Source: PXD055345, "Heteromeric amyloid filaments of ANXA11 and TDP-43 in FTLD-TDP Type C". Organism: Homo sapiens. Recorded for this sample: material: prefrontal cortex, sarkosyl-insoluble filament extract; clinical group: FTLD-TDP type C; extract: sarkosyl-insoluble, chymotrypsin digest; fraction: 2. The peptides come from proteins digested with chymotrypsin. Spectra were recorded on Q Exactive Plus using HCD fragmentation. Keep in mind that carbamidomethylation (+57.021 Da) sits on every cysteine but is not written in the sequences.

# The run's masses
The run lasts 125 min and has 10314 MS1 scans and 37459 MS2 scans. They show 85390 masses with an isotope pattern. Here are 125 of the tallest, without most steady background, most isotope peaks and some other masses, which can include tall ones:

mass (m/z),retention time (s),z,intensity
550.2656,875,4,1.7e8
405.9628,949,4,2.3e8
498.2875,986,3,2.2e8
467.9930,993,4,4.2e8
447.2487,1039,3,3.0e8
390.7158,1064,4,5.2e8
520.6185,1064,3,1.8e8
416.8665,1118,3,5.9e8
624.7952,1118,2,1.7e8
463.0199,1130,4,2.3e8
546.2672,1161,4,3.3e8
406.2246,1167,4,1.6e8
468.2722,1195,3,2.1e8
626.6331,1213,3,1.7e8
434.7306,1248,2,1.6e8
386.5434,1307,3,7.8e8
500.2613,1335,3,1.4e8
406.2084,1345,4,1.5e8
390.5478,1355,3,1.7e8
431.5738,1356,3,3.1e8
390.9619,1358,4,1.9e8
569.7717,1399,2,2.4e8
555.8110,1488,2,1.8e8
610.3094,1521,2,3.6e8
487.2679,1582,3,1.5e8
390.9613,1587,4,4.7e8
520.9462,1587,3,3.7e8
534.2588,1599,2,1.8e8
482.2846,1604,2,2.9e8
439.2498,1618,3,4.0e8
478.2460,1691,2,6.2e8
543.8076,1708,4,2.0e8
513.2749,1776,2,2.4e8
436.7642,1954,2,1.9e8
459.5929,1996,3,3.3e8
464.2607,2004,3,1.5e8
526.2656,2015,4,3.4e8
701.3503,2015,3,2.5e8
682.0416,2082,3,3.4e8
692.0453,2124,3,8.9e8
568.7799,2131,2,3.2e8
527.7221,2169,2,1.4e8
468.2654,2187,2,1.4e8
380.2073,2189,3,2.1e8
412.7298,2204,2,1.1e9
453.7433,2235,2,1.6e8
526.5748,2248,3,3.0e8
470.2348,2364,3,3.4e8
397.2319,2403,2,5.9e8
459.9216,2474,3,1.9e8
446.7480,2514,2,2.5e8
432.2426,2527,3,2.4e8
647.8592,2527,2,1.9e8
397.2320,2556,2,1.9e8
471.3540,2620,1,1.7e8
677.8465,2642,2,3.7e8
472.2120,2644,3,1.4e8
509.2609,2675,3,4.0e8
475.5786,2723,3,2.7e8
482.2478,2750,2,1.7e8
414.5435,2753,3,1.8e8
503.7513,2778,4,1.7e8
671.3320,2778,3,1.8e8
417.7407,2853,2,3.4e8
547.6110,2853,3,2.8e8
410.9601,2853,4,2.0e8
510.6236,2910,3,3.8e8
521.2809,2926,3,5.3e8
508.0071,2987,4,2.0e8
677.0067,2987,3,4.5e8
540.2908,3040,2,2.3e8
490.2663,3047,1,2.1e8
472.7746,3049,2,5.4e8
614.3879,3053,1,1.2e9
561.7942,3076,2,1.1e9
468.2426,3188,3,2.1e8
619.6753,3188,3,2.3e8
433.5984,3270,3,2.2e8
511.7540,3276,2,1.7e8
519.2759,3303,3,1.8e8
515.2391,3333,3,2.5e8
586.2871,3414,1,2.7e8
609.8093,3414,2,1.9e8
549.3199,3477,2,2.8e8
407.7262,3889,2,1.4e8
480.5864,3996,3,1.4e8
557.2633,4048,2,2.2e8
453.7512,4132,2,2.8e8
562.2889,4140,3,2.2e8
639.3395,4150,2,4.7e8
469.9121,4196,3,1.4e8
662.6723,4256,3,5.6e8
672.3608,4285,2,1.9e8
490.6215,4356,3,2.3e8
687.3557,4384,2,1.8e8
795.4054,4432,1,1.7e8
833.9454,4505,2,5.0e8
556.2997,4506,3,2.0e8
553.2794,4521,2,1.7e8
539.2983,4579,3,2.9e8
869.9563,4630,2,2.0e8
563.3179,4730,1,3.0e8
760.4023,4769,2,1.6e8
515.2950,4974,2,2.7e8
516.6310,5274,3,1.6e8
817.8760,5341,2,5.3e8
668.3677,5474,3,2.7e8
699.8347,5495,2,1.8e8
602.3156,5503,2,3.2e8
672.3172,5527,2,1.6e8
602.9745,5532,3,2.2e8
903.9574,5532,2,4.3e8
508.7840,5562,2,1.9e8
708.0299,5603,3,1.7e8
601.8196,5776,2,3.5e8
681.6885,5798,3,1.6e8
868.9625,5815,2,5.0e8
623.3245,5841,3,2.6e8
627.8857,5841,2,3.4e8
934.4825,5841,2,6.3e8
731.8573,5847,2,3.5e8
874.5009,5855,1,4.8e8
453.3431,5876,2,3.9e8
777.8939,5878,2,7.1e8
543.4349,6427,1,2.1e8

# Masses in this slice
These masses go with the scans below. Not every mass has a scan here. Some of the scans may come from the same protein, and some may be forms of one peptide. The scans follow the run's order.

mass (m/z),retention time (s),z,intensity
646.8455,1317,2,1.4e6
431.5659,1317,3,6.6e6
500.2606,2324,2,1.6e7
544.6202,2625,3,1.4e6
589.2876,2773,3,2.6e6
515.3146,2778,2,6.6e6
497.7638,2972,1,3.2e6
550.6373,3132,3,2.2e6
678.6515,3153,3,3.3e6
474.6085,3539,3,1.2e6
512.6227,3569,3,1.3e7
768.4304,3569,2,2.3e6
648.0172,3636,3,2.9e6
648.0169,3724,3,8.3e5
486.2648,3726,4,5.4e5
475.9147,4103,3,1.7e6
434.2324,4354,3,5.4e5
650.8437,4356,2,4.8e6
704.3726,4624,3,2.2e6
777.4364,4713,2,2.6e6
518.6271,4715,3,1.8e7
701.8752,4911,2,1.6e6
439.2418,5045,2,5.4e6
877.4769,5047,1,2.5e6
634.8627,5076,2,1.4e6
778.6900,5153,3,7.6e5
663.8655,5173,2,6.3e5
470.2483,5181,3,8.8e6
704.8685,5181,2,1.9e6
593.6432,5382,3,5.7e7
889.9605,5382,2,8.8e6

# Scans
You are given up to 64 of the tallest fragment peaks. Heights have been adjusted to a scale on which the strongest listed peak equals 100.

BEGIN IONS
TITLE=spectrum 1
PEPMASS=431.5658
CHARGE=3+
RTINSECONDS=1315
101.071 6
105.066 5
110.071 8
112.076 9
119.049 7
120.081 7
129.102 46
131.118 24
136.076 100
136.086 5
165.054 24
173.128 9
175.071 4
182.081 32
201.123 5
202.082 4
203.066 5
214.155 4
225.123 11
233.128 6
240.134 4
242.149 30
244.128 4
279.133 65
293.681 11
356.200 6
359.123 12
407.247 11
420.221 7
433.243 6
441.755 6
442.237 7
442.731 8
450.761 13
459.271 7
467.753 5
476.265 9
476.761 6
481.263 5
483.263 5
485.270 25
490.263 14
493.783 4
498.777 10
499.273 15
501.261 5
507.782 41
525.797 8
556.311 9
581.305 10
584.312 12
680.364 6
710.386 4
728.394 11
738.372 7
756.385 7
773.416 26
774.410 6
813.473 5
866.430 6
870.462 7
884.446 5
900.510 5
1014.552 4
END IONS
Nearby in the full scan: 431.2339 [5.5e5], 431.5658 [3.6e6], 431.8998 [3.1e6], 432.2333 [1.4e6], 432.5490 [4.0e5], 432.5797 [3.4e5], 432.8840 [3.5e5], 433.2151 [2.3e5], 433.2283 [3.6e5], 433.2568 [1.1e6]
Fragment matches:
182.081  y1+
279.133  y2+
242.149  b2+
813.473  b7+
407.247  b7++
900.510  b8+
450.761  b8++
1014.552  b9+
507.782  b9++
556.311  b10++
581.305  y10-H2O++
225.123  b2-NH3+
441.755  b8-H2O++
498.777  b9-H2O++
499.273  b9-NH3++
214.155  a2+
173.128  internal SI-CO
175.071  internal DS-CO
201.123  internal SI
202.082  internal SN
203.066  internal DS
101.071  immonium Q
136.076  immonium Y
Proposed sequence: LQKKSIDSNPY (firm, 99%)
Source protein: Vesicle-fusing ATPase (NSF, P46459)

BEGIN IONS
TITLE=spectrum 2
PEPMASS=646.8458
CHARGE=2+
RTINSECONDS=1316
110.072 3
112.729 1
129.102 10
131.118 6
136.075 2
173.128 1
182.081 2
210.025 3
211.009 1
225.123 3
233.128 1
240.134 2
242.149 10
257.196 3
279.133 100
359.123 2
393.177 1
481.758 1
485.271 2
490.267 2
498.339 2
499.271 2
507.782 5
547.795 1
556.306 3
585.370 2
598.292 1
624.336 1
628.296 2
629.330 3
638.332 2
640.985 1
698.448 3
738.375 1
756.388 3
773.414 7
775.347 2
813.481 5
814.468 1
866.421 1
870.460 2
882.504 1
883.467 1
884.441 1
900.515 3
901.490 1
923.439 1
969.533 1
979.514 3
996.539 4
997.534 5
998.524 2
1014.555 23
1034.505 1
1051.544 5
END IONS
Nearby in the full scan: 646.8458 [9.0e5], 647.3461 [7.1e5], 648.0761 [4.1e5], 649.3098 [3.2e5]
The same neutral mass as scan 1, at another charge and at about the same time. Recurring here: scan 1's b2+, b7+, b8+, b9+, b9++, b10++, y1+ and y2+.
Fragment matches:
182.081  y1+
279.133  y2+
393.177  y3+
923.439  y8+
1051.544  y9+
242.149  b2+
498.339  b4+
585.370  b5+
698.448  b6+
813.481  b7+
900.515  b8+
1014.555  b9+
507.782  b9++
556.306  b10++
1034.505  y9-NH3+
225.123  b2-NH3+
882.504  b8-H2O+
996.539  b9-H2O+
997.534  b9-NH3+
499.271  b9-NH3++
547.795  b10-NH3++
638.332  precursor-NH3++
257.196  internal KK
136.075  immonium Y
Proposed sequence: LQKKSIDSNPY (firm, 99%)
Source protein: Vesicle-fusing ATPase (NSF, P46459)

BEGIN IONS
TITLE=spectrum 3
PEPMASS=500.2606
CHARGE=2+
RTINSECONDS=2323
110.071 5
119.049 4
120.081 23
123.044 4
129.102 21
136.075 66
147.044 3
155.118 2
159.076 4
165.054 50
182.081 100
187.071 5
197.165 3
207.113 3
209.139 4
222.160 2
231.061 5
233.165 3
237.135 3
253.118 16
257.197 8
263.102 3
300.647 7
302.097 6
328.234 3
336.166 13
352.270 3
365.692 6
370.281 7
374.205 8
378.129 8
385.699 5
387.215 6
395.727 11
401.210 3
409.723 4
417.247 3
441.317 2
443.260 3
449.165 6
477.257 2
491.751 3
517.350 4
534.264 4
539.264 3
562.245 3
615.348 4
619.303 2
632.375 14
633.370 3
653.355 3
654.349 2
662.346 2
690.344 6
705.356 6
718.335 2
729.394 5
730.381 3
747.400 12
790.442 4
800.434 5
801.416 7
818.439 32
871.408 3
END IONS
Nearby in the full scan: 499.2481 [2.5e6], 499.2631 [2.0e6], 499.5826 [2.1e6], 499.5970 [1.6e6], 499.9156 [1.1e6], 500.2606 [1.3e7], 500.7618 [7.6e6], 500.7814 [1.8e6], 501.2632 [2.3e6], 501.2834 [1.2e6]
Fragment matches:
182.081  y1+
253.118  y2+
257.197  b2+
370.281  b3+
517.350  b4+
632.375  b5+
747.400  b6+
374.205  b6++
818.439  b7+
409.723  b7++
352.270  b3-H2O+
615.348  b5-NH3+
729.394  b6-H2O+
730.381  b6-NH3+
365.692  b6-NH3++
800.434  b7-H2O+
801.416  b7-NH3+
401.210  b7-NH3++
790.442  a7+
491.751  precursor-NH3++
159.076  internal DA-CO
187.071  internal DA
231.061  internal DD
263.102  internal FD
302.097  internal DDA
378.129  internal FDD
449.165  internal FDDA
120.081  immonium F
136.075  immonium Y
Proposed sequence: KKIFDDAY (firm, 99%)
Source protein: Vesicle-fusing ATPase (NSF, P46459)

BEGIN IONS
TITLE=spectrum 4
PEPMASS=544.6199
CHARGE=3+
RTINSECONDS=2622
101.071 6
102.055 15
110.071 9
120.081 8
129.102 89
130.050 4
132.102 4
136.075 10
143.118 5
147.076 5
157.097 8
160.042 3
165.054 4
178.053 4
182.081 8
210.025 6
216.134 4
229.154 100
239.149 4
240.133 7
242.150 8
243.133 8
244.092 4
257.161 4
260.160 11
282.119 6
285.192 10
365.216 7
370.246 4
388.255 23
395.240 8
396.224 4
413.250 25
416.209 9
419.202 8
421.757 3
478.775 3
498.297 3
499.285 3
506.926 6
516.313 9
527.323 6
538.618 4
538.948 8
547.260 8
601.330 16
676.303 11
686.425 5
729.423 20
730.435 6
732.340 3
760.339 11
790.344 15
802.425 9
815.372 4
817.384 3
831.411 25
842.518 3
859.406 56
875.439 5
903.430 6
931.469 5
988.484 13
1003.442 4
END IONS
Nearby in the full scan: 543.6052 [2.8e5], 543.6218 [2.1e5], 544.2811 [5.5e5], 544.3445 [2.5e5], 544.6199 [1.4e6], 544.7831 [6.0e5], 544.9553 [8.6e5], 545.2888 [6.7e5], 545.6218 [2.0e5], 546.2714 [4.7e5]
Fragment matches:
132.102  y1+
229.154  y2+
601.330  y5+
729.423  y6+
365.216  y6++
421.757  y7++
478.775  y8++
419.202  b3+
547.260  b4+
676.303  b5+
790.344  b6+
903.430  b7+
875.439  a7+
538.618  precursor-H2O+++
538.948  precursor-NH3+++
101.071  immonium Q
102.055  immonium E
120.081  immonium F
Proposed sequence: RFDQENIKERSPL (firm, 99%)
Source protein: Cytochrome P450 4F11 (CYP4F11, Q9HBI6)

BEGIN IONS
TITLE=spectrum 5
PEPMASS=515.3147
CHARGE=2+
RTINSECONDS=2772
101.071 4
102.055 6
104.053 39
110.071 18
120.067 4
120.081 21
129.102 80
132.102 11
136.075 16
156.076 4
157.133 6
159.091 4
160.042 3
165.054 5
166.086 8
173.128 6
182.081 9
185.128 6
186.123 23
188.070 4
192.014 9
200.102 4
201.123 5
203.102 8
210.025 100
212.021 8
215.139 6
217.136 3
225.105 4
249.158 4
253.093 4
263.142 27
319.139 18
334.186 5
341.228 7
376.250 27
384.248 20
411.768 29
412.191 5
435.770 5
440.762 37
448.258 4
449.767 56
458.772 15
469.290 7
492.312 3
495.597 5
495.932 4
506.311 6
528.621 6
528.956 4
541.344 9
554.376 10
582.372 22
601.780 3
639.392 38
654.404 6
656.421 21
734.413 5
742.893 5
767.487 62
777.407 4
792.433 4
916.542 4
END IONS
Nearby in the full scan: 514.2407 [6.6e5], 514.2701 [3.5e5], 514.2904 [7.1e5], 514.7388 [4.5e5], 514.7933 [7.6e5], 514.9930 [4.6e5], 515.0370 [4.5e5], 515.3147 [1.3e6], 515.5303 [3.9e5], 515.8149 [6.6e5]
Fragment matches:
132.102  y1+
263.142  y2+
448.258  y4+
916.542  y8+
458.772  y8++
185.128  b2+
341.228  b3+
469.290  b4+
582.372  b5+
639.392  b6+
767.487  b7+
384.248  b7++
449.767  b8++
440.762  b8-H2O++
157.133  a2+
554.376  a5+
506.311  precursor-H2O++
186.123  internal GK
101.071  immonium Q
104.053  immonium M
Proposed sequence: LARQIGKML (firm, 99%)
Source protein: Vesicle-fusing ATPase (NSF, P46459)

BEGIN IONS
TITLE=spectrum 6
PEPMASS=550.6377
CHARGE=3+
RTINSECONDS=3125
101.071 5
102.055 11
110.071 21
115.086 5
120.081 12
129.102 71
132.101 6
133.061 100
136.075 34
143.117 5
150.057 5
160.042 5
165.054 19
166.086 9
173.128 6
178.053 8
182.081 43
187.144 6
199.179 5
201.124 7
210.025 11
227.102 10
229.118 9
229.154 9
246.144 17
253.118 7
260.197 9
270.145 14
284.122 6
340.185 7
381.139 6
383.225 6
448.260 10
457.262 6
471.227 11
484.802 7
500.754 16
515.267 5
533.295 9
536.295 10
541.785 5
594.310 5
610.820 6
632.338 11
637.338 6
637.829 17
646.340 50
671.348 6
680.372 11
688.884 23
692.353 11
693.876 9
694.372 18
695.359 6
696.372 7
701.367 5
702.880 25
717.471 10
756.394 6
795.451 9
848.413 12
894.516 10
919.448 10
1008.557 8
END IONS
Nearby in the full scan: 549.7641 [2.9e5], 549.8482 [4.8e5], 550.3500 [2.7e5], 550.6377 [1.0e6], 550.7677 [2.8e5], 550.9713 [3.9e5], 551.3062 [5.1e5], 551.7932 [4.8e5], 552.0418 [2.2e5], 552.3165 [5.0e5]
Fragment matches:
133.061  y1+
246.144  y2+
756.394  y7+
471.227  b4+
696.372  b6+
795.451  b7+
894.516  b8+
1008.557  b9+
533.295  b10++
646.340  b12++
702.880  b13++
229.118  y2-NH3+
340.185  b6-NH3++
637.338  b12-H2O++
637.829  b12-NH3++
693.876  b13-H2O++
694.372  b13-NH3++
284.122  internal GPE
102.055  immonium E
Proposed sequence: NAREPKVVNGPEILN (firm, 99%)
Source protein: Vesicle-fusing ATPase (NSF, P46459)

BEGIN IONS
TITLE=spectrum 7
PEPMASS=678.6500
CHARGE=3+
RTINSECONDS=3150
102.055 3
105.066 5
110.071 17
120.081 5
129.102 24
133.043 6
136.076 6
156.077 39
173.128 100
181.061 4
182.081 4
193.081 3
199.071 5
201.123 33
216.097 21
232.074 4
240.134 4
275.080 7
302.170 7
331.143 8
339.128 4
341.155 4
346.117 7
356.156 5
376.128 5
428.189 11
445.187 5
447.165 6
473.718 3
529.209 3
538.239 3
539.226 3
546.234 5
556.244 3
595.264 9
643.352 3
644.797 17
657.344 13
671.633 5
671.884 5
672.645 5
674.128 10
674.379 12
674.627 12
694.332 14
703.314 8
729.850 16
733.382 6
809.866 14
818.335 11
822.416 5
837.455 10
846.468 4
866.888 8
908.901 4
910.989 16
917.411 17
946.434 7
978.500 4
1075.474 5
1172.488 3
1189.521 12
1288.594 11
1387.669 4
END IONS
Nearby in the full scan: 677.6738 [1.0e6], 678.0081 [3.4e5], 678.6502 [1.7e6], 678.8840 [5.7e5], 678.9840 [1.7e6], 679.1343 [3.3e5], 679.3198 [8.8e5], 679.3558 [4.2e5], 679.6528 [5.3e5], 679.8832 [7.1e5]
Fragment matches:
156.077  y1+
341.155  y3+
428.189  y4+
556.244  y5+
703.314  y6+
818.335  y7+
946.434  y8+
473.718  y8++
1075.474  y9+
538.239  y9++
1189.521  y10+
595.264  y10++
1288.594  y11+
644.797  y11++
1387.669  y12+
694.332  y12++
729.850  y13++
809.866  y14++
866.888  y15++
917.411  y16++
201.123  b2+
302.170  b3+
1172.488  y10-NH3+
908.901  y16-NH3++
173.128  a2+
672.645  precursor-H2O+++
216.097  internal TN
232.074  internal CA
275.080  internal NC
331.143  internal CAV
346.117  internal NCA
376.128  internal TNC
445.187  internal NCAV
447.165  internal TNCA
102.055  immonium E
110.071  immonium H
120.081  immonium F
133.043  immonium C(cam)
Proposed sequence: SLTNCAVVNEKDFQSGQH (firm, 99%)
Source protein: Vesicle-fusing ATPase (NSF, P46459)

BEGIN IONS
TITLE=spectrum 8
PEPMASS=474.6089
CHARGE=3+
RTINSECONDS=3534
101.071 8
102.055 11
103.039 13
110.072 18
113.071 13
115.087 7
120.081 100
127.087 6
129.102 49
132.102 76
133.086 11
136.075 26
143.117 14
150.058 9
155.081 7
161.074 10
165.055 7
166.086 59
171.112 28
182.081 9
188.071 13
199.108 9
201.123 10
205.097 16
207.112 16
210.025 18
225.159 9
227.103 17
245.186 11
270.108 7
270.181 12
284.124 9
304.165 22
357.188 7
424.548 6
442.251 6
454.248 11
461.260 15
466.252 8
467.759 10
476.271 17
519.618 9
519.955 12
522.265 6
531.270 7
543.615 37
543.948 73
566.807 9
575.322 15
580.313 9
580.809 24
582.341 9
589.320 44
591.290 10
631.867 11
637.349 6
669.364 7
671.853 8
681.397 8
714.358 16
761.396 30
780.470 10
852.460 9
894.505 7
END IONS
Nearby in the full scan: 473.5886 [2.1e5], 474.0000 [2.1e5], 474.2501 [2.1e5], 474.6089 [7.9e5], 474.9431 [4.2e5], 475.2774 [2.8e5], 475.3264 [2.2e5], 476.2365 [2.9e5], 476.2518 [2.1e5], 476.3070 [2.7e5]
Fragment matches:
132.102  y1+
245.186  y2+
357.188  b3+
454.248  b4+
582.341  b5+
681.397  b6+
780.470  b7+
894.505  b8+
476.271  b9++
589.320  b11++
467.759  b9-NH3++
580.313  b11-H2O++
580.809  b11-NH3++
637.349  b12-NH3++
284.124  internal GPE
102.055  immonium E
Proposed sequence: AREPKVVNGPEIL (firm, 99%)
Source protein: Vesicle-fusing ATPase (NSF, P46459)

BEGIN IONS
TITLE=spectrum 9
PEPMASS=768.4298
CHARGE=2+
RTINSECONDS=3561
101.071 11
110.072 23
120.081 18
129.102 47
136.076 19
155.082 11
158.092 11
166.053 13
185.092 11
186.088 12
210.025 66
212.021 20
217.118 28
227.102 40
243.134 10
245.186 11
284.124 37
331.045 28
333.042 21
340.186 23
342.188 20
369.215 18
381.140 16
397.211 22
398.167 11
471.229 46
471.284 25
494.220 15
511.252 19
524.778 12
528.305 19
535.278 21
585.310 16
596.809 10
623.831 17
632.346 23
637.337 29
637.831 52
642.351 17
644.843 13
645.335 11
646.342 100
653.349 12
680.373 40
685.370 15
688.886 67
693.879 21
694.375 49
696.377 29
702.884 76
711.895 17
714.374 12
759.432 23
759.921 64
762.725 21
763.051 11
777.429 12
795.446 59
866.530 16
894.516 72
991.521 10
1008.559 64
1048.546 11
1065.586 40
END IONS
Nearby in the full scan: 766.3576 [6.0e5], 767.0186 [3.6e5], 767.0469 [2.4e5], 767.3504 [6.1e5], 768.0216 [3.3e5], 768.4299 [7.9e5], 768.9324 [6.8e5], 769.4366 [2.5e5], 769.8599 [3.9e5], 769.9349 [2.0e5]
Against scan 8, this peptide measures about 114.04 Da heavier. The peaks in common include that scan's y2+. Moved by the same mass: scan 8's b3+ to 471.229 (b4+ here), b5+ to 696.377 (b6+ here), b6+ to 795.446 (b7+ here), b7+ to 894.516 (b8+ here), b8+ to 1008.559 (b9+ here).
Fragment matches:
245.186  y2+
471.284  y4+
528.305  y5+
642.351  y6+
186.088  b2+
342.188  b3+
471.229  b4+
696.377  b6+
795.446  b7+
894.516  b8+
1008.559  b9+
1065.586  b10+
646.342  b12++
702.884  b13++
777.429  b7-H2O+
991.521  b9-NH3+
1048.546  b10-NH3+
524.778  b10-NH3++
637.337  b12-H2O++
637.831  b12-NH3++
693.879  b13-H2O++
694.375  b13-NH3++
158.092  a2+
759.432  precursor-H2O++
759.921  precursor-NH3++
155.082  internal GP
227.102  internal EP
243.134  internal EI
284.124  internal GPE
340.186  internal PEI
397.211  internal GPEI
398.167  internal NGPE
Proposed sequence: NAREPKVVNGPEIL (firm, 99%)
Source protein: Vesicle-fusing ATPase (NSF, P46459)

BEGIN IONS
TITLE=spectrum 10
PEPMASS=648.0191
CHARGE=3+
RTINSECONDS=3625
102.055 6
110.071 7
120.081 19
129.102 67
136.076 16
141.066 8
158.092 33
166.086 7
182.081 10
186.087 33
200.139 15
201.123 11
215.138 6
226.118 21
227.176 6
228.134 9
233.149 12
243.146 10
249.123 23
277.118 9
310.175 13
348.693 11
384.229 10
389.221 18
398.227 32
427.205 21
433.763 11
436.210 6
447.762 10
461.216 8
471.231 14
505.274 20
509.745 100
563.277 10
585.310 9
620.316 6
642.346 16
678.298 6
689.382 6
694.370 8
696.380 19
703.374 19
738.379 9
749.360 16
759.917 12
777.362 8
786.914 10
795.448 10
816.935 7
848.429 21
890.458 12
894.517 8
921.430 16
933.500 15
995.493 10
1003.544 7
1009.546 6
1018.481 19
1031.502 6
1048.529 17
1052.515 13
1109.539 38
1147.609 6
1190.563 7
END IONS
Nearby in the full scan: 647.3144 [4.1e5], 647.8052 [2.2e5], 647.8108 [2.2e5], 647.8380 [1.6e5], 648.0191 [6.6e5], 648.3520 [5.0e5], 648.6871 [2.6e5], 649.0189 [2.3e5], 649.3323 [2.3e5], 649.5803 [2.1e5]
Compared with scan 6, the neutral mass is about 292.14 Da heavier. Recurring here: scan 6's b4+, b6+, b7+ and b8+. Shifted by that mass: that scan's y7+ to 1048.529 (y9+ here).
Fragment matches:
182.081  y1+
310.175  y2+
933.500  y8+
1048.529  y9+
186.087  b2+
471.231  b4+
696.380  b6+
348.693  b6++
795.448  b7+
398.227  b7++
894.517  b8+
447.762  b8++
1009.546  b9+
505.274  b9++
703.374  b13++
759.917  b14++
816.935  b15++
1031.502  y9-NH3+
389.221  b7-H2O++
694.370  b13-H2O++
158.092  a2+
642.346  precursor-NH3+++
102.055  immonium E
136.076  immonium Y
Proposed sequence: NAREPKVVN(+0.98)GPEILNKY (firm, 99%)
Source protein: Vesicle-fusing ATPase (NSF, P46459)

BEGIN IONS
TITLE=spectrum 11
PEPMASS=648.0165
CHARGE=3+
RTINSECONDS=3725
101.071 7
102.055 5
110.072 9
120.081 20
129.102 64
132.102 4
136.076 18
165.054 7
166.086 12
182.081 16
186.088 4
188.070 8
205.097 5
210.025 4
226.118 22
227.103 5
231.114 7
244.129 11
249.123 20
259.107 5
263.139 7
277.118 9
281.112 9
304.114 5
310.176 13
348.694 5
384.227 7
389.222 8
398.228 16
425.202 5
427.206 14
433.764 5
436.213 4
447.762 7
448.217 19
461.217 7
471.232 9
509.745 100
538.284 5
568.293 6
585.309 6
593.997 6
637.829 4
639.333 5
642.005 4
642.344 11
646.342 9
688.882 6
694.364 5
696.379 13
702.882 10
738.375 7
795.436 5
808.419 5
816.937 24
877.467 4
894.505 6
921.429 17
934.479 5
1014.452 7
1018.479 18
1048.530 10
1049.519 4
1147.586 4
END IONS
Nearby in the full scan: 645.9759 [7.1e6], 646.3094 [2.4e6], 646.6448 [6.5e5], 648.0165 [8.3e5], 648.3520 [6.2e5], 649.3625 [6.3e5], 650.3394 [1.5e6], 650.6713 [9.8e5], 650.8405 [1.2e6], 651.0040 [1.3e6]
Same precursor as scan 10, but 2 min later. A modification may sit on another residue here, which would move the fragments between the two sites. Shared peaks include scan 10's b7+, b7++, b8+, b8++, b15++, y1+, y2+ and y9+.
Fragment matches:
182.081  y1+
310.176  y2+
425.202  y3+
538.284  y4+
877.467  y7+
934.479  y8+
1048.530  y9+
1147.586  y10+
186.088  b2+
471.232  b4+
568.293  b5+
696.379  b6+
348.694  b6++
795.436  b7+
398.228  b7++
894.505  b8+
447.762  b8++
646.342  b12++
702.882  b13++
816.937  b15++
389.222  b7-H2O++
637.829  b12-NH3++
694.364  b13-NH3++
808.419  b15-NH3++
642.005  precursor-H2O+++
642.344  precursor-NH3+++
102.055  immonium E
136.076  immonium Y
Proposed sequence: NAREPKVVNGPEILN(+0.98)KY (firm, 99%)
Source protein: Vesicle-fusing ATPase (NSF, P46459)

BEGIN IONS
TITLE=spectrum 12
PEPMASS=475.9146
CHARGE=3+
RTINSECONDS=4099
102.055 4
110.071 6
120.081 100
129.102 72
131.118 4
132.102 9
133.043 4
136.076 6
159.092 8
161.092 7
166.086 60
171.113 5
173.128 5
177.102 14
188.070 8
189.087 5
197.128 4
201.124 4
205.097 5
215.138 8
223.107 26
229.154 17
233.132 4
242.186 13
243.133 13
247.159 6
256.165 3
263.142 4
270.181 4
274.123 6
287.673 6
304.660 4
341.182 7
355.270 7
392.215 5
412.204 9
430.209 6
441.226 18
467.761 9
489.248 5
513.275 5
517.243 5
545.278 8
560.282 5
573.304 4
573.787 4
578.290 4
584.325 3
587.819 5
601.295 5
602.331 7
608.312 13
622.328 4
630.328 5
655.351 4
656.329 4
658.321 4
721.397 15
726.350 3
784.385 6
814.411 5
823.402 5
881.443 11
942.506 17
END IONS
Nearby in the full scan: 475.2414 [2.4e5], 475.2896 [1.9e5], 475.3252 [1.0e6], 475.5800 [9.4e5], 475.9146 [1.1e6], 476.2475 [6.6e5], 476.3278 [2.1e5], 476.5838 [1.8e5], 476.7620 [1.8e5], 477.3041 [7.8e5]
Fragment matches:
166.086  y1+
223.107  y2+
726.350  y6+
823.402  y7+
412.204  y7++
656.329  y11++
242.186  b2+
355.270  b3+
602.331  b5+
814.411  b7+
942.506  b8+
545.278  b9++
630.328  b11++
205.097  y2-H2O+
584.325  b5-H2O+
171.113  internal IG
274.123  internal IC
341.182  internal PDK
489.248  internal KICS
658.321  internal PDKM(+15.99)IG
120.081  immonium F
133.043  immonium C(cam)
Proposed sequence: IKICSPDKM(+15.99)IGF at M+1 (firm, 99%)
Source protein: Vesicle-fusing ATPase (NSF, P46459)

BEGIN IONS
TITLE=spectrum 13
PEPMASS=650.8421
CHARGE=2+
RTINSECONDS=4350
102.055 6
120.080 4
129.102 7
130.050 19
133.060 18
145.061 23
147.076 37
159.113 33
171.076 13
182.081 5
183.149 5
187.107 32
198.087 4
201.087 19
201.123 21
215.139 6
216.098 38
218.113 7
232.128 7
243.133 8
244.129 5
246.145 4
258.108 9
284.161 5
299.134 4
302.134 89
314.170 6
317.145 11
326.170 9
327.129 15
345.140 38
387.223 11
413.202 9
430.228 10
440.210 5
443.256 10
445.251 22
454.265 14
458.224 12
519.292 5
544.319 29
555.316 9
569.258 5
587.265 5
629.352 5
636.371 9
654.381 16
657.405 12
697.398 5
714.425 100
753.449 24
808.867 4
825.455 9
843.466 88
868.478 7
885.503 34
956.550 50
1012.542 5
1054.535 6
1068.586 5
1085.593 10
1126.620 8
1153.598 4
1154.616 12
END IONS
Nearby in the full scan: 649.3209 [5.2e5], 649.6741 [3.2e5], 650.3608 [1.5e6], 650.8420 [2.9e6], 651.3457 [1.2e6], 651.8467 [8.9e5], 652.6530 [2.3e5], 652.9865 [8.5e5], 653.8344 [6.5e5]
Fragment matches:
147.076  y1+
218.113  y2+
445.251  y4+
544.319  y5+
657.405  y6+
714.425  y7+
843.466  y8+
956.550  y9+
1085.593  y10+
145.061  b2+
216.098  b3+
345.140  b4+
458.224  b5+
587.265  b6+
1012.542  b10+
1154.616  b12+
130.050  y1-NH3+
201.087  y2-NH3+
697.398  y7-NH3+
825.455  y8-H2O+
198.087  b3-H2O+
327.129  b4-H2O+
440.210  b5-H2O+
569.258  b6-H2O+
317.145  a4+
430.228  a5+
1126.620  a12+
215.139  internal EL-CO
243.133  internal EL
258.108  internal GAE
314.170  internal AEL
102.055  immonium E
Proposed sequence: SGAELEGLVRAAQ (good, 90%)
Source protein: Vesicle-fusing ATPase (NSF, P46459)

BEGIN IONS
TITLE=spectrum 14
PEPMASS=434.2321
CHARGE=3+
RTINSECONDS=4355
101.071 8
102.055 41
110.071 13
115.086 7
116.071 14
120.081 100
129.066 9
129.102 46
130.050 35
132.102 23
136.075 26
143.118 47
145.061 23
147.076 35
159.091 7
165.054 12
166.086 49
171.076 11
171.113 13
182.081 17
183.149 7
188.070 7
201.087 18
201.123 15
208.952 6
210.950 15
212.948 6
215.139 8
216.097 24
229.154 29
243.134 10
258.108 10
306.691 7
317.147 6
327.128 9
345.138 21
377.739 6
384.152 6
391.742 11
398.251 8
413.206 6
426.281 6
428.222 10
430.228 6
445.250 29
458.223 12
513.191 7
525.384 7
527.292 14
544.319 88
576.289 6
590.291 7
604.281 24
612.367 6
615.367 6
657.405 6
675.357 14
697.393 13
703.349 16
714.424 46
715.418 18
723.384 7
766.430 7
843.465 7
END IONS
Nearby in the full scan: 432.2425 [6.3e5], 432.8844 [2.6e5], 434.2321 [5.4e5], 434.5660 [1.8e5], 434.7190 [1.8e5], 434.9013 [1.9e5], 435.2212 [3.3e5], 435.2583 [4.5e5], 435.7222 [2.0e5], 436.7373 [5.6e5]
Same neutral mass as scan 13, at another charge and at about the same time. The peaks in common include that scan's b4+, b5+, y1+, y4+, y5+, y6+, y7+ and y8+.
Fragment matches:
147.076  y1+
445.250  y4+
544.319  y5+
657.405  y6+
714.424  y7+
843.465  y8+
145.061  b2+
216.097  b3+
345.138  b4+
458.223  b5+
129.066  y1-H2O+
130.050  y1-NH3+
201.087  y2-NH3+
527.292  y5-NH3+
697.393  y7-NH3+
327.128  b4-H2O+
317.147  a4+
430.228  a5+
258.108  internal GAE
398.251  internal VRAA
426.281  internal GLVR
101.071  immonium Q
102.055  immonium E
Proposed sequence: SGAELEGLVRAAQ (firm, 99%)
Source protein: Vesicle-fusing ATPase (NSF, P46459)

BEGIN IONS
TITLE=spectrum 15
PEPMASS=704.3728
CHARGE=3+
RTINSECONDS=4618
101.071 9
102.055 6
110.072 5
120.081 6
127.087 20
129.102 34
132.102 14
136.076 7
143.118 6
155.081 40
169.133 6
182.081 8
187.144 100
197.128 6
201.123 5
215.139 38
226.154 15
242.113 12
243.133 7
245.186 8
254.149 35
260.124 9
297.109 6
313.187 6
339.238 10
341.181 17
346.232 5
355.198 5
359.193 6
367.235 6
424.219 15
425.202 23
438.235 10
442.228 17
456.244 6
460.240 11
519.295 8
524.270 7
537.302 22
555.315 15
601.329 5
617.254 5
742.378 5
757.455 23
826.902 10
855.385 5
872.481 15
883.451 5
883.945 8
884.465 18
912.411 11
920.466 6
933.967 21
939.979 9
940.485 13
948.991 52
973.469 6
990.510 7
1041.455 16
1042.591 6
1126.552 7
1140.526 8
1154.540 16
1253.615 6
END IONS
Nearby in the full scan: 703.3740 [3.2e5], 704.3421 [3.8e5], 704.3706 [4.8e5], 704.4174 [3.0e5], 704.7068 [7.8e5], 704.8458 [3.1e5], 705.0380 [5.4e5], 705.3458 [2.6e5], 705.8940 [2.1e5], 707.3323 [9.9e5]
Fragment matches:
132.102  y1+
245.186  y2+
757.455  y6+
872.481  y7+
1042.591  y9+
884.465  y15++
948.991  y16++
215.139  b2+
601.329  b5+
940.485  b8+
1126.552  b10+
933.967  b16++
990.510  b17++
939.979  y16-H2O++
197.128  b2-H2O+
341.181  b6-NH3++
187.144  a2+
243.133  internal LE
101.071  immonium Q
102.055  immonium E
Proposed sequence: TLETRPNQEGIDVRQELL (firm, 99%)
Source protein: Insulin-degrading enzyme (IDE, P14735)

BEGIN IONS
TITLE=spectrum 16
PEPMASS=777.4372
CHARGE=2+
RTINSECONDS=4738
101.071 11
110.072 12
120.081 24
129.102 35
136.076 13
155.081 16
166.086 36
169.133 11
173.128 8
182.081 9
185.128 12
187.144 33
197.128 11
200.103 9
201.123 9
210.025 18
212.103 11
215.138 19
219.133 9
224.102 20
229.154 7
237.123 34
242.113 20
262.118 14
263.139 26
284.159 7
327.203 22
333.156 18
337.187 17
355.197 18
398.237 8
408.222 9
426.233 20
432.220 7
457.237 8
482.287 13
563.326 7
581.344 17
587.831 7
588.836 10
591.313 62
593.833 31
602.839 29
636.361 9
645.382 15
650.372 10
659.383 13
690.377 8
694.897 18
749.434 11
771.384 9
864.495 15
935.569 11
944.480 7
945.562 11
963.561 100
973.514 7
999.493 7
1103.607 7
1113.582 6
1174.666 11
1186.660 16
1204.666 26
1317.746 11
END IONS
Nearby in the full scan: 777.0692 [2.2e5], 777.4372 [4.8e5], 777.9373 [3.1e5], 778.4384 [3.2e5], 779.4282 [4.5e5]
Fragment matches:
166.086  y1+
237.123  y2+
591.313  y6+
690.377  y7+
215.138  b2+
581.344  b5+
864.495  b8+
963.561  b9+
482.287  b9++
1204.666  b12+
602.839  b12++
1317.746  b13+
659.383  b13++
694.897  b14++
197.128  b2-H2O+
563.326  b5-H2O+
945.562  b9-H2O+
1186.660  b12-H2O+
593.833  b12-H2O++
650.372  b13-H2O++
187.144  a2+
935.569  a9+
155.081  internal PG
173.128  internal SI-CO
185.128  internal IA
201.123  internal SI
224.102  internal PGS-H2O
242.113  internal PGS
284.159  internal PSV
355.197  internal PGSI
426.233  internal PGSIA
110.072  immonium H
120.081  immonium F
Proposed sequence: TLKTHPSVVPGSIAF (firm, 99%)
Source protein: Vesicle-fusing ATPase (NSF, P46459)

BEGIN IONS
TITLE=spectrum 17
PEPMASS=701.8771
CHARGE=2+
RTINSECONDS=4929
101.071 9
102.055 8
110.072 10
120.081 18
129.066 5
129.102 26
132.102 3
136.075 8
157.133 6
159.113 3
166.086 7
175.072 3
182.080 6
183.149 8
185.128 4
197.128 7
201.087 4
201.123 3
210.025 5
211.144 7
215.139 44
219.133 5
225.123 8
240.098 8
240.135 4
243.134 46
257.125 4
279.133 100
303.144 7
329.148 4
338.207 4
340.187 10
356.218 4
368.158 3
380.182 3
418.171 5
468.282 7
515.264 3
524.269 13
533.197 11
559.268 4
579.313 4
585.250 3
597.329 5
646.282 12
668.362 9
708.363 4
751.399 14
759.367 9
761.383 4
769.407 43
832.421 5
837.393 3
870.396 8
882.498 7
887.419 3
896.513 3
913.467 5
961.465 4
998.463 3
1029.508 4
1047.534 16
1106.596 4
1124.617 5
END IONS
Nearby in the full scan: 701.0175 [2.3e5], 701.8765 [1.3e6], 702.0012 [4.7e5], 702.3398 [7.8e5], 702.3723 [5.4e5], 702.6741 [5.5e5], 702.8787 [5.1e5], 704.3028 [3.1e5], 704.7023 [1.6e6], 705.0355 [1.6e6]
Fragment matches:
182.080  y1+
279.133  y2+
380.182  y3+
837.393  y7+
1047.534  y9+
524.269  y9++
243.134  b2+
356.218  b3+
1124.617  b10+
515.264  y9-H2O++
225.123  b2-H2O+
338.207  b3-H2O+
102.055  a1+
215.139  a2+
183.149  internal LP-CO
201.087  internal EA
211.144  internal LP
340.187  internal PLE
468.282  internal PLEK
668.362  internal PLEKEA
136.075  immonium Y
Proposed sequence: EILPLEKEATPY (firm, 98%)
Source protein: Insulin-degrading enzyme (IDE, P14735)

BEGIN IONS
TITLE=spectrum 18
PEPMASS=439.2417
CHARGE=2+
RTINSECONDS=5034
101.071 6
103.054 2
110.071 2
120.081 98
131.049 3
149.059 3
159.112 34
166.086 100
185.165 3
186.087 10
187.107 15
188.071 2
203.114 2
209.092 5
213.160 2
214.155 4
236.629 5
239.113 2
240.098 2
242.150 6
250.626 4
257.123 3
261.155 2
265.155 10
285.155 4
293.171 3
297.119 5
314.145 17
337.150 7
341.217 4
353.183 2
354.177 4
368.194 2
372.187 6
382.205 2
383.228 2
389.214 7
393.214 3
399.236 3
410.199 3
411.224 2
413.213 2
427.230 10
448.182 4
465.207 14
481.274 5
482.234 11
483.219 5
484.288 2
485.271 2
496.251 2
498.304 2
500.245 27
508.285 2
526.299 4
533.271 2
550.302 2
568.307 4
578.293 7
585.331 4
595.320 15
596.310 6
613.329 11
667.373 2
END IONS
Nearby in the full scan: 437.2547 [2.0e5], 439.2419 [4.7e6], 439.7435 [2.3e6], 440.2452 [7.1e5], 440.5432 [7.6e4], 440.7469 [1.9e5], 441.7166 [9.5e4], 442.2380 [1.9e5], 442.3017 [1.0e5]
Fragment matches:
166.086  y1+
265.155  y2+
187.107  b2+
372.187  b4+
500.245  b5+
613.329  b6+
354.177  b4-H2O+
482.234  b5-H2O+
483.219  b5-NH3+
595.320  b6-H2O+
159.112  a2+
585.331  a6+
185.165  internal LV-CO
186.087  internal GQ
213.160  internal LV
214.155  internal QL-CO
242.150  internal QL
257.123  internal QQ
285.155  internal VGQ
314.145  internal GQQ
341.217  internal QLV
413.213  internal VGQQ
427.230  internal GQQL
101.071  immonium Q
120.081  immonium F
Proposed sequence: SVGQQLVF (good, 90%)
Source protein: Vesicle-fusing ATPase (NSF, P46459)

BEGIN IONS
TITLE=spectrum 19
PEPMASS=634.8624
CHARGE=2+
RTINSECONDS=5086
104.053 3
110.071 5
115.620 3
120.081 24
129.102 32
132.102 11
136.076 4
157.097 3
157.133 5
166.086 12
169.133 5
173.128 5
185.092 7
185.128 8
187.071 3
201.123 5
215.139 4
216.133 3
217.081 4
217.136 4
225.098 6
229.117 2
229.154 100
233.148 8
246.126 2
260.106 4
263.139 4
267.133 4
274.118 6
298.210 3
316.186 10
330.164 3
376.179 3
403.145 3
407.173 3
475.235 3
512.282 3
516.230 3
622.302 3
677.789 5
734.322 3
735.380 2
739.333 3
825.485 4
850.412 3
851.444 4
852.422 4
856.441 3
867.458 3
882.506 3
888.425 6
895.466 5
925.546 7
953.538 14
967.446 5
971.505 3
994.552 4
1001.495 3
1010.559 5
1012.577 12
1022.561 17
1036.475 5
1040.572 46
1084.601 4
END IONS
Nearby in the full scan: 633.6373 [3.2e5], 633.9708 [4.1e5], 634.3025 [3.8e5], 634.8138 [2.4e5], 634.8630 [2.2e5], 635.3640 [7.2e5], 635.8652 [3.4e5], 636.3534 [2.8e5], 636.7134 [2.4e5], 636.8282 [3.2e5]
Fragment matches:
132.102  y1+
229.154  y2+
316.186  y3+
971.505  y9+
1084.601  y10+
185.128  b2+
298.210  b3+
825.485  b7+
882.506  b8+
953.538  b9+
1040.572  b10+
1022.561  b10-H2O+
512.282  b10-NH3++
157.133  a2+
925.546  a9+
1012.577  a10+
157.097  internal SP-CO
185.092  internal SP
187.071  internal EG
Proposed sequence: LALLREEGASPL (firm, 99%)
Source protein: Vesicle-fusing ATPase (NSF, P46459)
Probable second peptide in the scan: SKCVFLDADTL/2 at m/z 634.81, with b2+ 216.133, y2+ 233.148, b4+ 475.235, b5+ 622.302, b6+ 735.380, b7+ 850.412, b9+ 1036.475

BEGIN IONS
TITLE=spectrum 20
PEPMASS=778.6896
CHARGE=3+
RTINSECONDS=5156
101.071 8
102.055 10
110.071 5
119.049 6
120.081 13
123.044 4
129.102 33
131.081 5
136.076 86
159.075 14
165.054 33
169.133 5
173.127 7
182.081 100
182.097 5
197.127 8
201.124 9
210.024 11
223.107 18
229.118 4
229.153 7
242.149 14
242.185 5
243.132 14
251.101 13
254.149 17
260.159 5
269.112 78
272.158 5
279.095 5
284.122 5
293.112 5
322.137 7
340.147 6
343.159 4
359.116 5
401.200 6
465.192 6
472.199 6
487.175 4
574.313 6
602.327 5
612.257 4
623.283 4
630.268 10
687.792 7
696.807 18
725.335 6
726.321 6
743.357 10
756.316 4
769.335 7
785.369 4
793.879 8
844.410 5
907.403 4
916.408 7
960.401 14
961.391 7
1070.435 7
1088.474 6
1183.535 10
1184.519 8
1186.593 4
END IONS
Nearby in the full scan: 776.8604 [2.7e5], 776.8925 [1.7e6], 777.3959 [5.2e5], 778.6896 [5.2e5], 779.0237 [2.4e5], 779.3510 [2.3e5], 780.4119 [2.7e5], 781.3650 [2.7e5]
Fragment matches:
182.081  y1+
269.112  y2+
340.147  y3+
159.075  b2+
272.158  b3+
401.200  b4+
630.268  b6+
743.357  b7+
1186.593  b11+
793.879  b15++
251.101  y2-H2O+
322.137  y3-H2O+
254.149  b3-H2O+
612.257  b6-H2O+
725.335  b7-H2O+
726.321  b7-NH3+
785.369  b15-NH3++
907.403  b17-NH3++
131.081  a2+
173.127  internal SL-CO
201.124  internal SL
229.118  internal DI
242.185  internal IK
243.132  internal LE
279.095  internal DY
343.159  internal NDI
359.116  internal END
472.199  internal LEND
487.175  internal NQED
101.071  immonium Q
102.055  immonium E
120.081  immonium F
136.076  immonium Y
Proposed sequence: ASLENDIKPAFGTNQEDYASY at M+1 (good, 95%)
Source protein: Vesicle-fusing ATPase (NSF, P46459)

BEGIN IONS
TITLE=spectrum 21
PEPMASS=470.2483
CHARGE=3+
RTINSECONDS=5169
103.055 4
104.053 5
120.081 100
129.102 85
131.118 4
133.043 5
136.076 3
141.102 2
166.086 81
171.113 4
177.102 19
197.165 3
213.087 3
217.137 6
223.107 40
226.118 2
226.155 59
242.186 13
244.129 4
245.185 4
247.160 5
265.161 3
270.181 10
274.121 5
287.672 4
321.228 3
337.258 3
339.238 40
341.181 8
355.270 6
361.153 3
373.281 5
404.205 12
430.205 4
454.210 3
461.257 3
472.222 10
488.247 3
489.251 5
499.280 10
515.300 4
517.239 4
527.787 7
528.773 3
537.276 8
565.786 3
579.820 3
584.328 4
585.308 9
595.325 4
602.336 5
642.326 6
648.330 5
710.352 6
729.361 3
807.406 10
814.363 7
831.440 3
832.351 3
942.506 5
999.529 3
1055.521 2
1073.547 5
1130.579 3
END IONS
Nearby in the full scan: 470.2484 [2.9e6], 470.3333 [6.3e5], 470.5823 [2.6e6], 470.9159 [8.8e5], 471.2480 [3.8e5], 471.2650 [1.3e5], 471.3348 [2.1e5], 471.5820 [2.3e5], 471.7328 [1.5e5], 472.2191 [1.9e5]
Fragment matches:
166.086  y1+
223.107  y2+
595.325  y5+
710.352  y6+
807.406  y7+
404.205  y7++
648.330  y11++
242.186  b2+
355.270  b3+
515.300  b4+
602.336  b5+
942.506  b8+
1073.547  b9+
537.276  b9++
337.258  b3-H2O+
584.328  b5-H2O+
585.308  b5-NH3+
171.113  internal IG
213.087  internal PD
244.129  internal DK
274.121  internal IC
341.181  internal PDK
361.153  internal ICS
472.222  internal PDKM
489.251  internal KICS
642.326  internal PDKMIG
104.053  immonium M
120.081  immonium F
133.043  immonium C(cam)
Proposed sequence: IKICSPDKMIGF (firm, 99%)
Source protein: Vesicle-fusing ATPase (NSF, P46459)

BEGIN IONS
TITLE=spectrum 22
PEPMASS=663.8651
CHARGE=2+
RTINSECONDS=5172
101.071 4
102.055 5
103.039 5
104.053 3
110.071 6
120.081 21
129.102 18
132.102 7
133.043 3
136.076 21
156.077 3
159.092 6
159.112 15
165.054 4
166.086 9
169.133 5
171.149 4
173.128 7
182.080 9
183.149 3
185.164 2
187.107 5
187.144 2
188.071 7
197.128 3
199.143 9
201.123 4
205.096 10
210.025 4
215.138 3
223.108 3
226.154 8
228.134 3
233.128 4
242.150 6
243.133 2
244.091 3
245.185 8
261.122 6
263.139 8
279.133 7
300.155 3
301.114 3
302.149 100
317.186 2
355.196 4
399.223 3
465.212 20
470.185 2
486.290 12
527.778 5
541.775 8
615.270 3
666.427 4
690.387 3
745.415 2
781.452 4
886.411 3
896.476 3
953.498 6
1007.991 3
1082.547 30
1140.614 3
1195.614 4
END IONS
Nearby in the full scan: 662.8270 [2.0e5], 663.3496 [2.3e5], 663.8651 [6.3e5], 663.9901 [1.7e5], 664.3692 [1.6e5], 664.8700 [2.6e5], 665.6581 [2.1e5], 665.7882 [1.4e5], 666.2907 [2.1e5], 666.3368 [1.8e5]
Fragment matches:
132.102  y1+
245.185  y2+
197.128  b2+
666.427  b6+
781.452  b7+
896.476  b8+
953.498  b9+
1082.547  b10+
541.775  b10++
1195.614  b11+
169.133  a2+
102.055  immonium E
Proposed sequence: PVTRVLDDGELL (firm, 99%)
Source protein: Vesicle-fusing ATPase (NSF, P46459)

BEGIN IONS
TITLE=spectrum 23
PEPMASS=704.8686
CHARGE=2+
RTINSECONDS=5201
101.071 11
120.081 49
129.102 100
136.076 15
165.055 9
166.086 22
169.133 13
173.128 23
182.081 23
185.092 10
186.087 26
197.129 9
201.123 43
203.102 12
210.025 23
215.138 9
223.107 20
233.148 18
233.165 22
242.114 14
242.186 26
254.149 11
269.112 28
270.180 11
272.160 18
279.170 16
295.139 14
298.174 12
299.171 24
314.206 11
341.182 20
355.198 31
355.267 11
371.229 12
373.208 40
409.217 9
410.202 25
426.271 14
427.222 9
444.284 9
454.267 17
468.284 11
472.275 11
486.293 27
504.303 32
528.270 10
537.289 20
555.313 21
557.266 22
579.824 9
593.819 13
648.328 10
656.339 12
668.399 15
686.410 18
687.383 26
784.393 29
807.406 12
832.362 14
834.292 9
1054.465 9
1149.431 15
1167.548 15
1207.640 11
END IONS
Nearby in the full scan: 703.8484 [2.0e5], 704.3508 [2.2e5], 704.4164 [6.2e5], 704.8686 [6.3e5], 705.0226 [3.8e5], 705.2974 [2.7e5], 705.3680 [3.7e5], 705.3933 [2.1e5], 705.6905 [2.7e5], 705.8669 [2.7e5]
Same neutral mass as scan 21, in a different charge state. Recurring here: that scan's b2+, b3+, y1+, y2+, y7+ and y11++.
Fragment matches:
166.086  y1+
223.107  y2+
807.406  y7+
1054.465  y9+
1167.548  y10+
648.328  y11++
242.186  b2+
355.267  b3+
593.819  b10++
528.270  b9-H2O++
120.081  immonium F
Proposed sequence: IKICSPDKMIGF (firm, 99%)
Source protein: Vesicle-fusing ATPase (NSF, P46459)

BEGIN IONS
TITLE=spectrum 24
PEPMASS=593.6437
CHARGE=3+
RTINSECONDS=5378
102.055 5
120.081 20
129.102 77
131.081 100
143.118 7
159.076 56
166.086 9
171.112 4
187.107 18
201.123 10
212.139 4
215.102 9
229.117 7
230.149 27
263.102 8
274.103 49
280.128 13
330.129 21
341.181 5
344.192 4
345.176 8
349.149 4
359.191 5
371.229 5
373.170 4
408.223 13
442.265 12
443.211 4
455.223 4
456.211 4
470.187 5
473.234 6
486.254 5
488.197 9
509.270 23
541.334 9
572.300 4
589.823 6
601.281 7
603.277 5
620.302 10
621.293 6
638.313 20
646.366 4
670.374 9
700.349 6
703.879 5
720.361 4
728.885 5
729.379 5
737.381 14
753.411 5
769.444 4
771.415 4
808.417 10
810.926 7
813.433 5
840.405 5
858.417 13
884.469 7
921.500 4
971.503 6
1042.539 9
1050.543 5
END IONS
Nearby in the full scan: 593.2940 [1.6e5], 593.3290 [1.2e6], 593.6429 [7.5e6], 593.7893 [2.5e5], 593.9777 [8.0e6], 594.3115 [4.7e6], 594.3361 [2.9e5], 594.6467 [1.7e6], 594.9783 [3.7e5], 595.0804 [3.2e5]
Fragment matches:
166.086  y1+
280.128  y2+
408.223  y3+
509.270  y4+
638.313  y5+
737.381  y6+
808.417  y7+
921.500  y8+
1050.543  y9+
589.823  y10++
646.366  y11++
703.879  y12++
753.411  y13++
810.926  y14++
159.076  b2+
274.103  b3+
373.170  b4+
488.197  b5+
601.281  b6+
729.379  b7+
858.417  b8+
971.503  b9+
486.254  b9++
1042.539  b10+
263.102  y2-NH3+
620.302  y5-H2O+
621.293  y5-NH3+
720.361  y6-NH3+
470.187  b5-H2O+
840.405  b8-H2O+
131.081  a2+
345.176  a4+
143.118  internal AV-CO
171.112  internal AV
187.107  internal DV-CO
201.123  internal DI-CO
212.139  internal TK-H2O
215.102  internal DV
229.117  internal DI
230.149  internal TK
330.129  internal DVD
341.181  internal ETK-H2O
344.192  internal TKN
359.191  internal ETK
371.229  internal IKE
442.265  internal KELA
443.211  internal DVDI
473.234  internal ETKN
102.055  immonium E
120.081  immonium F
Proposed sequence: SADVDIKELAVETKNF (firm, 99%)
Source protein: Vesicle-fusing ATPase (NSF, P46459)

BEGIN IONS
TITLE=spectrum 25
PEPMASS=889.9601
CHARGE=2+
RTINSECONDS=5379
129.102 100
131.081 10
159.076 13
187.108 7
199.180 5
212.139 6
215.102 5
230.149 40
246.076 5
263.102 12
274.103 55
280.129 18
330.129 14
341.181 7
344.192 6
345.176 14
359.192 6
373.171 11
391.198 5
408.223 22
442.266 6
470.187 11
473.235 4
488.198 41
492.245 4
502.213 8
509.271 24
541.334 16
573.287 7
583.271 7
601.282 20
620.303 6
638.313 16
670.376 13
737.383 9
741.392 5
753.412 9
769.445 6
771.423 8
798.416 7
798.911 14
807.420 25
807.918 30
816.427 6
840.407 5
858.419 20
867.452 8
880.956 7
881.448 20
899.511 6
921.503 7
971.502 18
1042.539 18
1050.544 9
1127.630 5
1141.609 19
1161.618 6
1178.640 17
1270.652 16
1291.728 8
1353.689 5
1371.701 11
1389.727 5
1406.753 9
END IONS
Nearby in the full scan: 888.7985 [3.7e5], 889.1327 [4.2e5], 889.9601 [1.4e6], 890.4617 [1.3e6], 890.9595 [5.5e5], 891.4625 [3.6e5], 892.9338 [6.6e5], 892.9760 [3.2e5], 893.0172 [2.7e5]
The same neutral mass as scan 24, at another charge and at about the same time. Recurring here: scan 24's y2+, y3+, y4+, y5+, y6+, y8+, y9+ and y13++.
Fragment matches:
280.129  y2+
408.223  y3+
509.271  y4+
638.313  y5+
737.383  y6+
921.503  y8+
1050.544  y9+
1178.640  y10+
1291.728  y11+
1406.753  y12+
753.412  y13++
159.076  b2+
274.103  b3+
373.171  b4+
488.198  b5+
601.282  b6+
858.419  b8+
971.502  b9+
1042.539  b10+
1141.609  b11+
1270.652  b12+
1371.701  b13+
807.420  b15++
263.102  y2-NH3+
391.198  y3-NH3+
492.245  y4-NH3+
620.303  y5-H2O+
1161.618  y10-NH3+
1389.727  y12-NH3+
470.187  b5-H2O+
583.271  b6-H2O+
840.407  b8-H2O+
1353.689  b13-H2O+
741.392  b14-H2O++
798.416  b15-H2O++
798.911  b15-NH3++
131.081  a2+
345.176  a4+
573.287  a6+
880.956  precursor-H2O++
881.448  precursor-NH3++
187.108  internal DV-CO
212.139  internal TK-H2O
215.102  internal DV
230.149  internal TK
330.129  internal DVD
341.181  internal ETK-H2O
344.192  internal TKN
359.192  internal ETK
442.266  internal KELA
473.235  internal ETKN
807.918  b15++ isotope
Proposed sequence: SADVDIKELAVETKNF (firm, 99%)
Source protein: Vesicle-fusing ATPase (NSF, P46459)

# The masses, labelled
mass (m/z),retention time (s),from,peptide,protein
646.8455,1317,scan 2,LQKKSIDSNPY,NSF
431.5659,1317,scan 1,LQKKSIDSNPY,NSF
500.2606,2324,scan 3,KKIFDDAY,NSF
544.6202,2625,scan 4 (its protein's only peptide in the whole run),RFDQENIKERSPL,CYP4F11 (rests on one peptide)
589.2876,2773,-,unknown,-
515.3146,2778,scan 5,LARQIGKML,NSF
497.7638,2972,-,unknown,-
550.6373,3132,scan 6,NAREPKVVNGPEILN,NSF
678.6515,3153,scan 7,SLTNCAVVNEKDFQSGQH,NSF
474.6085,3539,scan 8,AREPKVVNGPEIL,NSF
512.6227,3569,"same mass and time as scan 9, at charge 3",NAREPKVVNGPEIL,NSF
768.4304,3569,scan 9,NAREPKVVNGPEIL,NSF
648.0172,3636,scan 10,NAREPKVVN(+0.98)GPEILNKY,NSF
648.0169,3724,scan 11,NAREPKVVNGPEILN(+0.98)KY,NSF
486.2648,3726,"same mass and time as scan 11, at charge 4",NAREPKVVNGPEILN(+0.98)KY,NSF
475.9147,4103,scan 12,IKICSPDKM(+15.99)IGF at M+1,NSF
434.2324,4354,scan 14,SGAELEGLVRAAQ,NSF
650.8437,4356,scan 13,SGAELEGLVRAAQ,NSF
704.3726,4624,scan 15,TLETRPNQEGIDVRQELL,IDE
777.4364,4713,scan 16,TLKTHPSVVPGSIAF,NSF
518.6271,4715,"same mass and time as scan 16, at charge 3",TLKTHPSVVPGSIAF,NSF
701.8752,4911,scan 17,EILPLEKEATPY,IDE
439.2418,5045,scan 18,SVGQQLVF,NSF
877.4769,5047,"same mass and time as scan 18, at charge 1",SVGQQLVF,NSF
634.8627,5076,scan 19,LALLREEGASPL,NSF
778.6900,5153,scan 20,ASLENDIKPAFGTNQEDYASY at M+1,NSF
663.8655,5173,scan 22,PVTRVLDDGELL,NSF
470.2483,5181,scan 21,IKICSPDKMIGF,NSF
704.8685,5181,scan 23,IKICSPDKMIGF,NSF
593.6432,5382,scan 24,SADVDIKELAVETKNF,NSF
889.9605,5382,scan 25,SADVDIKELAVETKNF,NSF

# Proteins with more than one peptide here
- Scans 1, 2, 3, 5, 6, 7, 8, 9, 10, 11, 12, 13, 14, 16, 18, 19, 20, 21, 22, 23, 24 and 25: 16 peptides of Vesicle-fusing ATPase (NSF, P46459). These scans cover residues 17-34, 48-62, 102-112, 131-138, 269-294, 421-449, 482-502, 513-524, 565-576, 586-593 and 730-741 of its 744 residues.
- Scans 15 and 17: 2 peptides of Insulin-degrading enzyme (IDE, P14735). These scans cover residues 225-242 and 536-547 of its 1019 residues.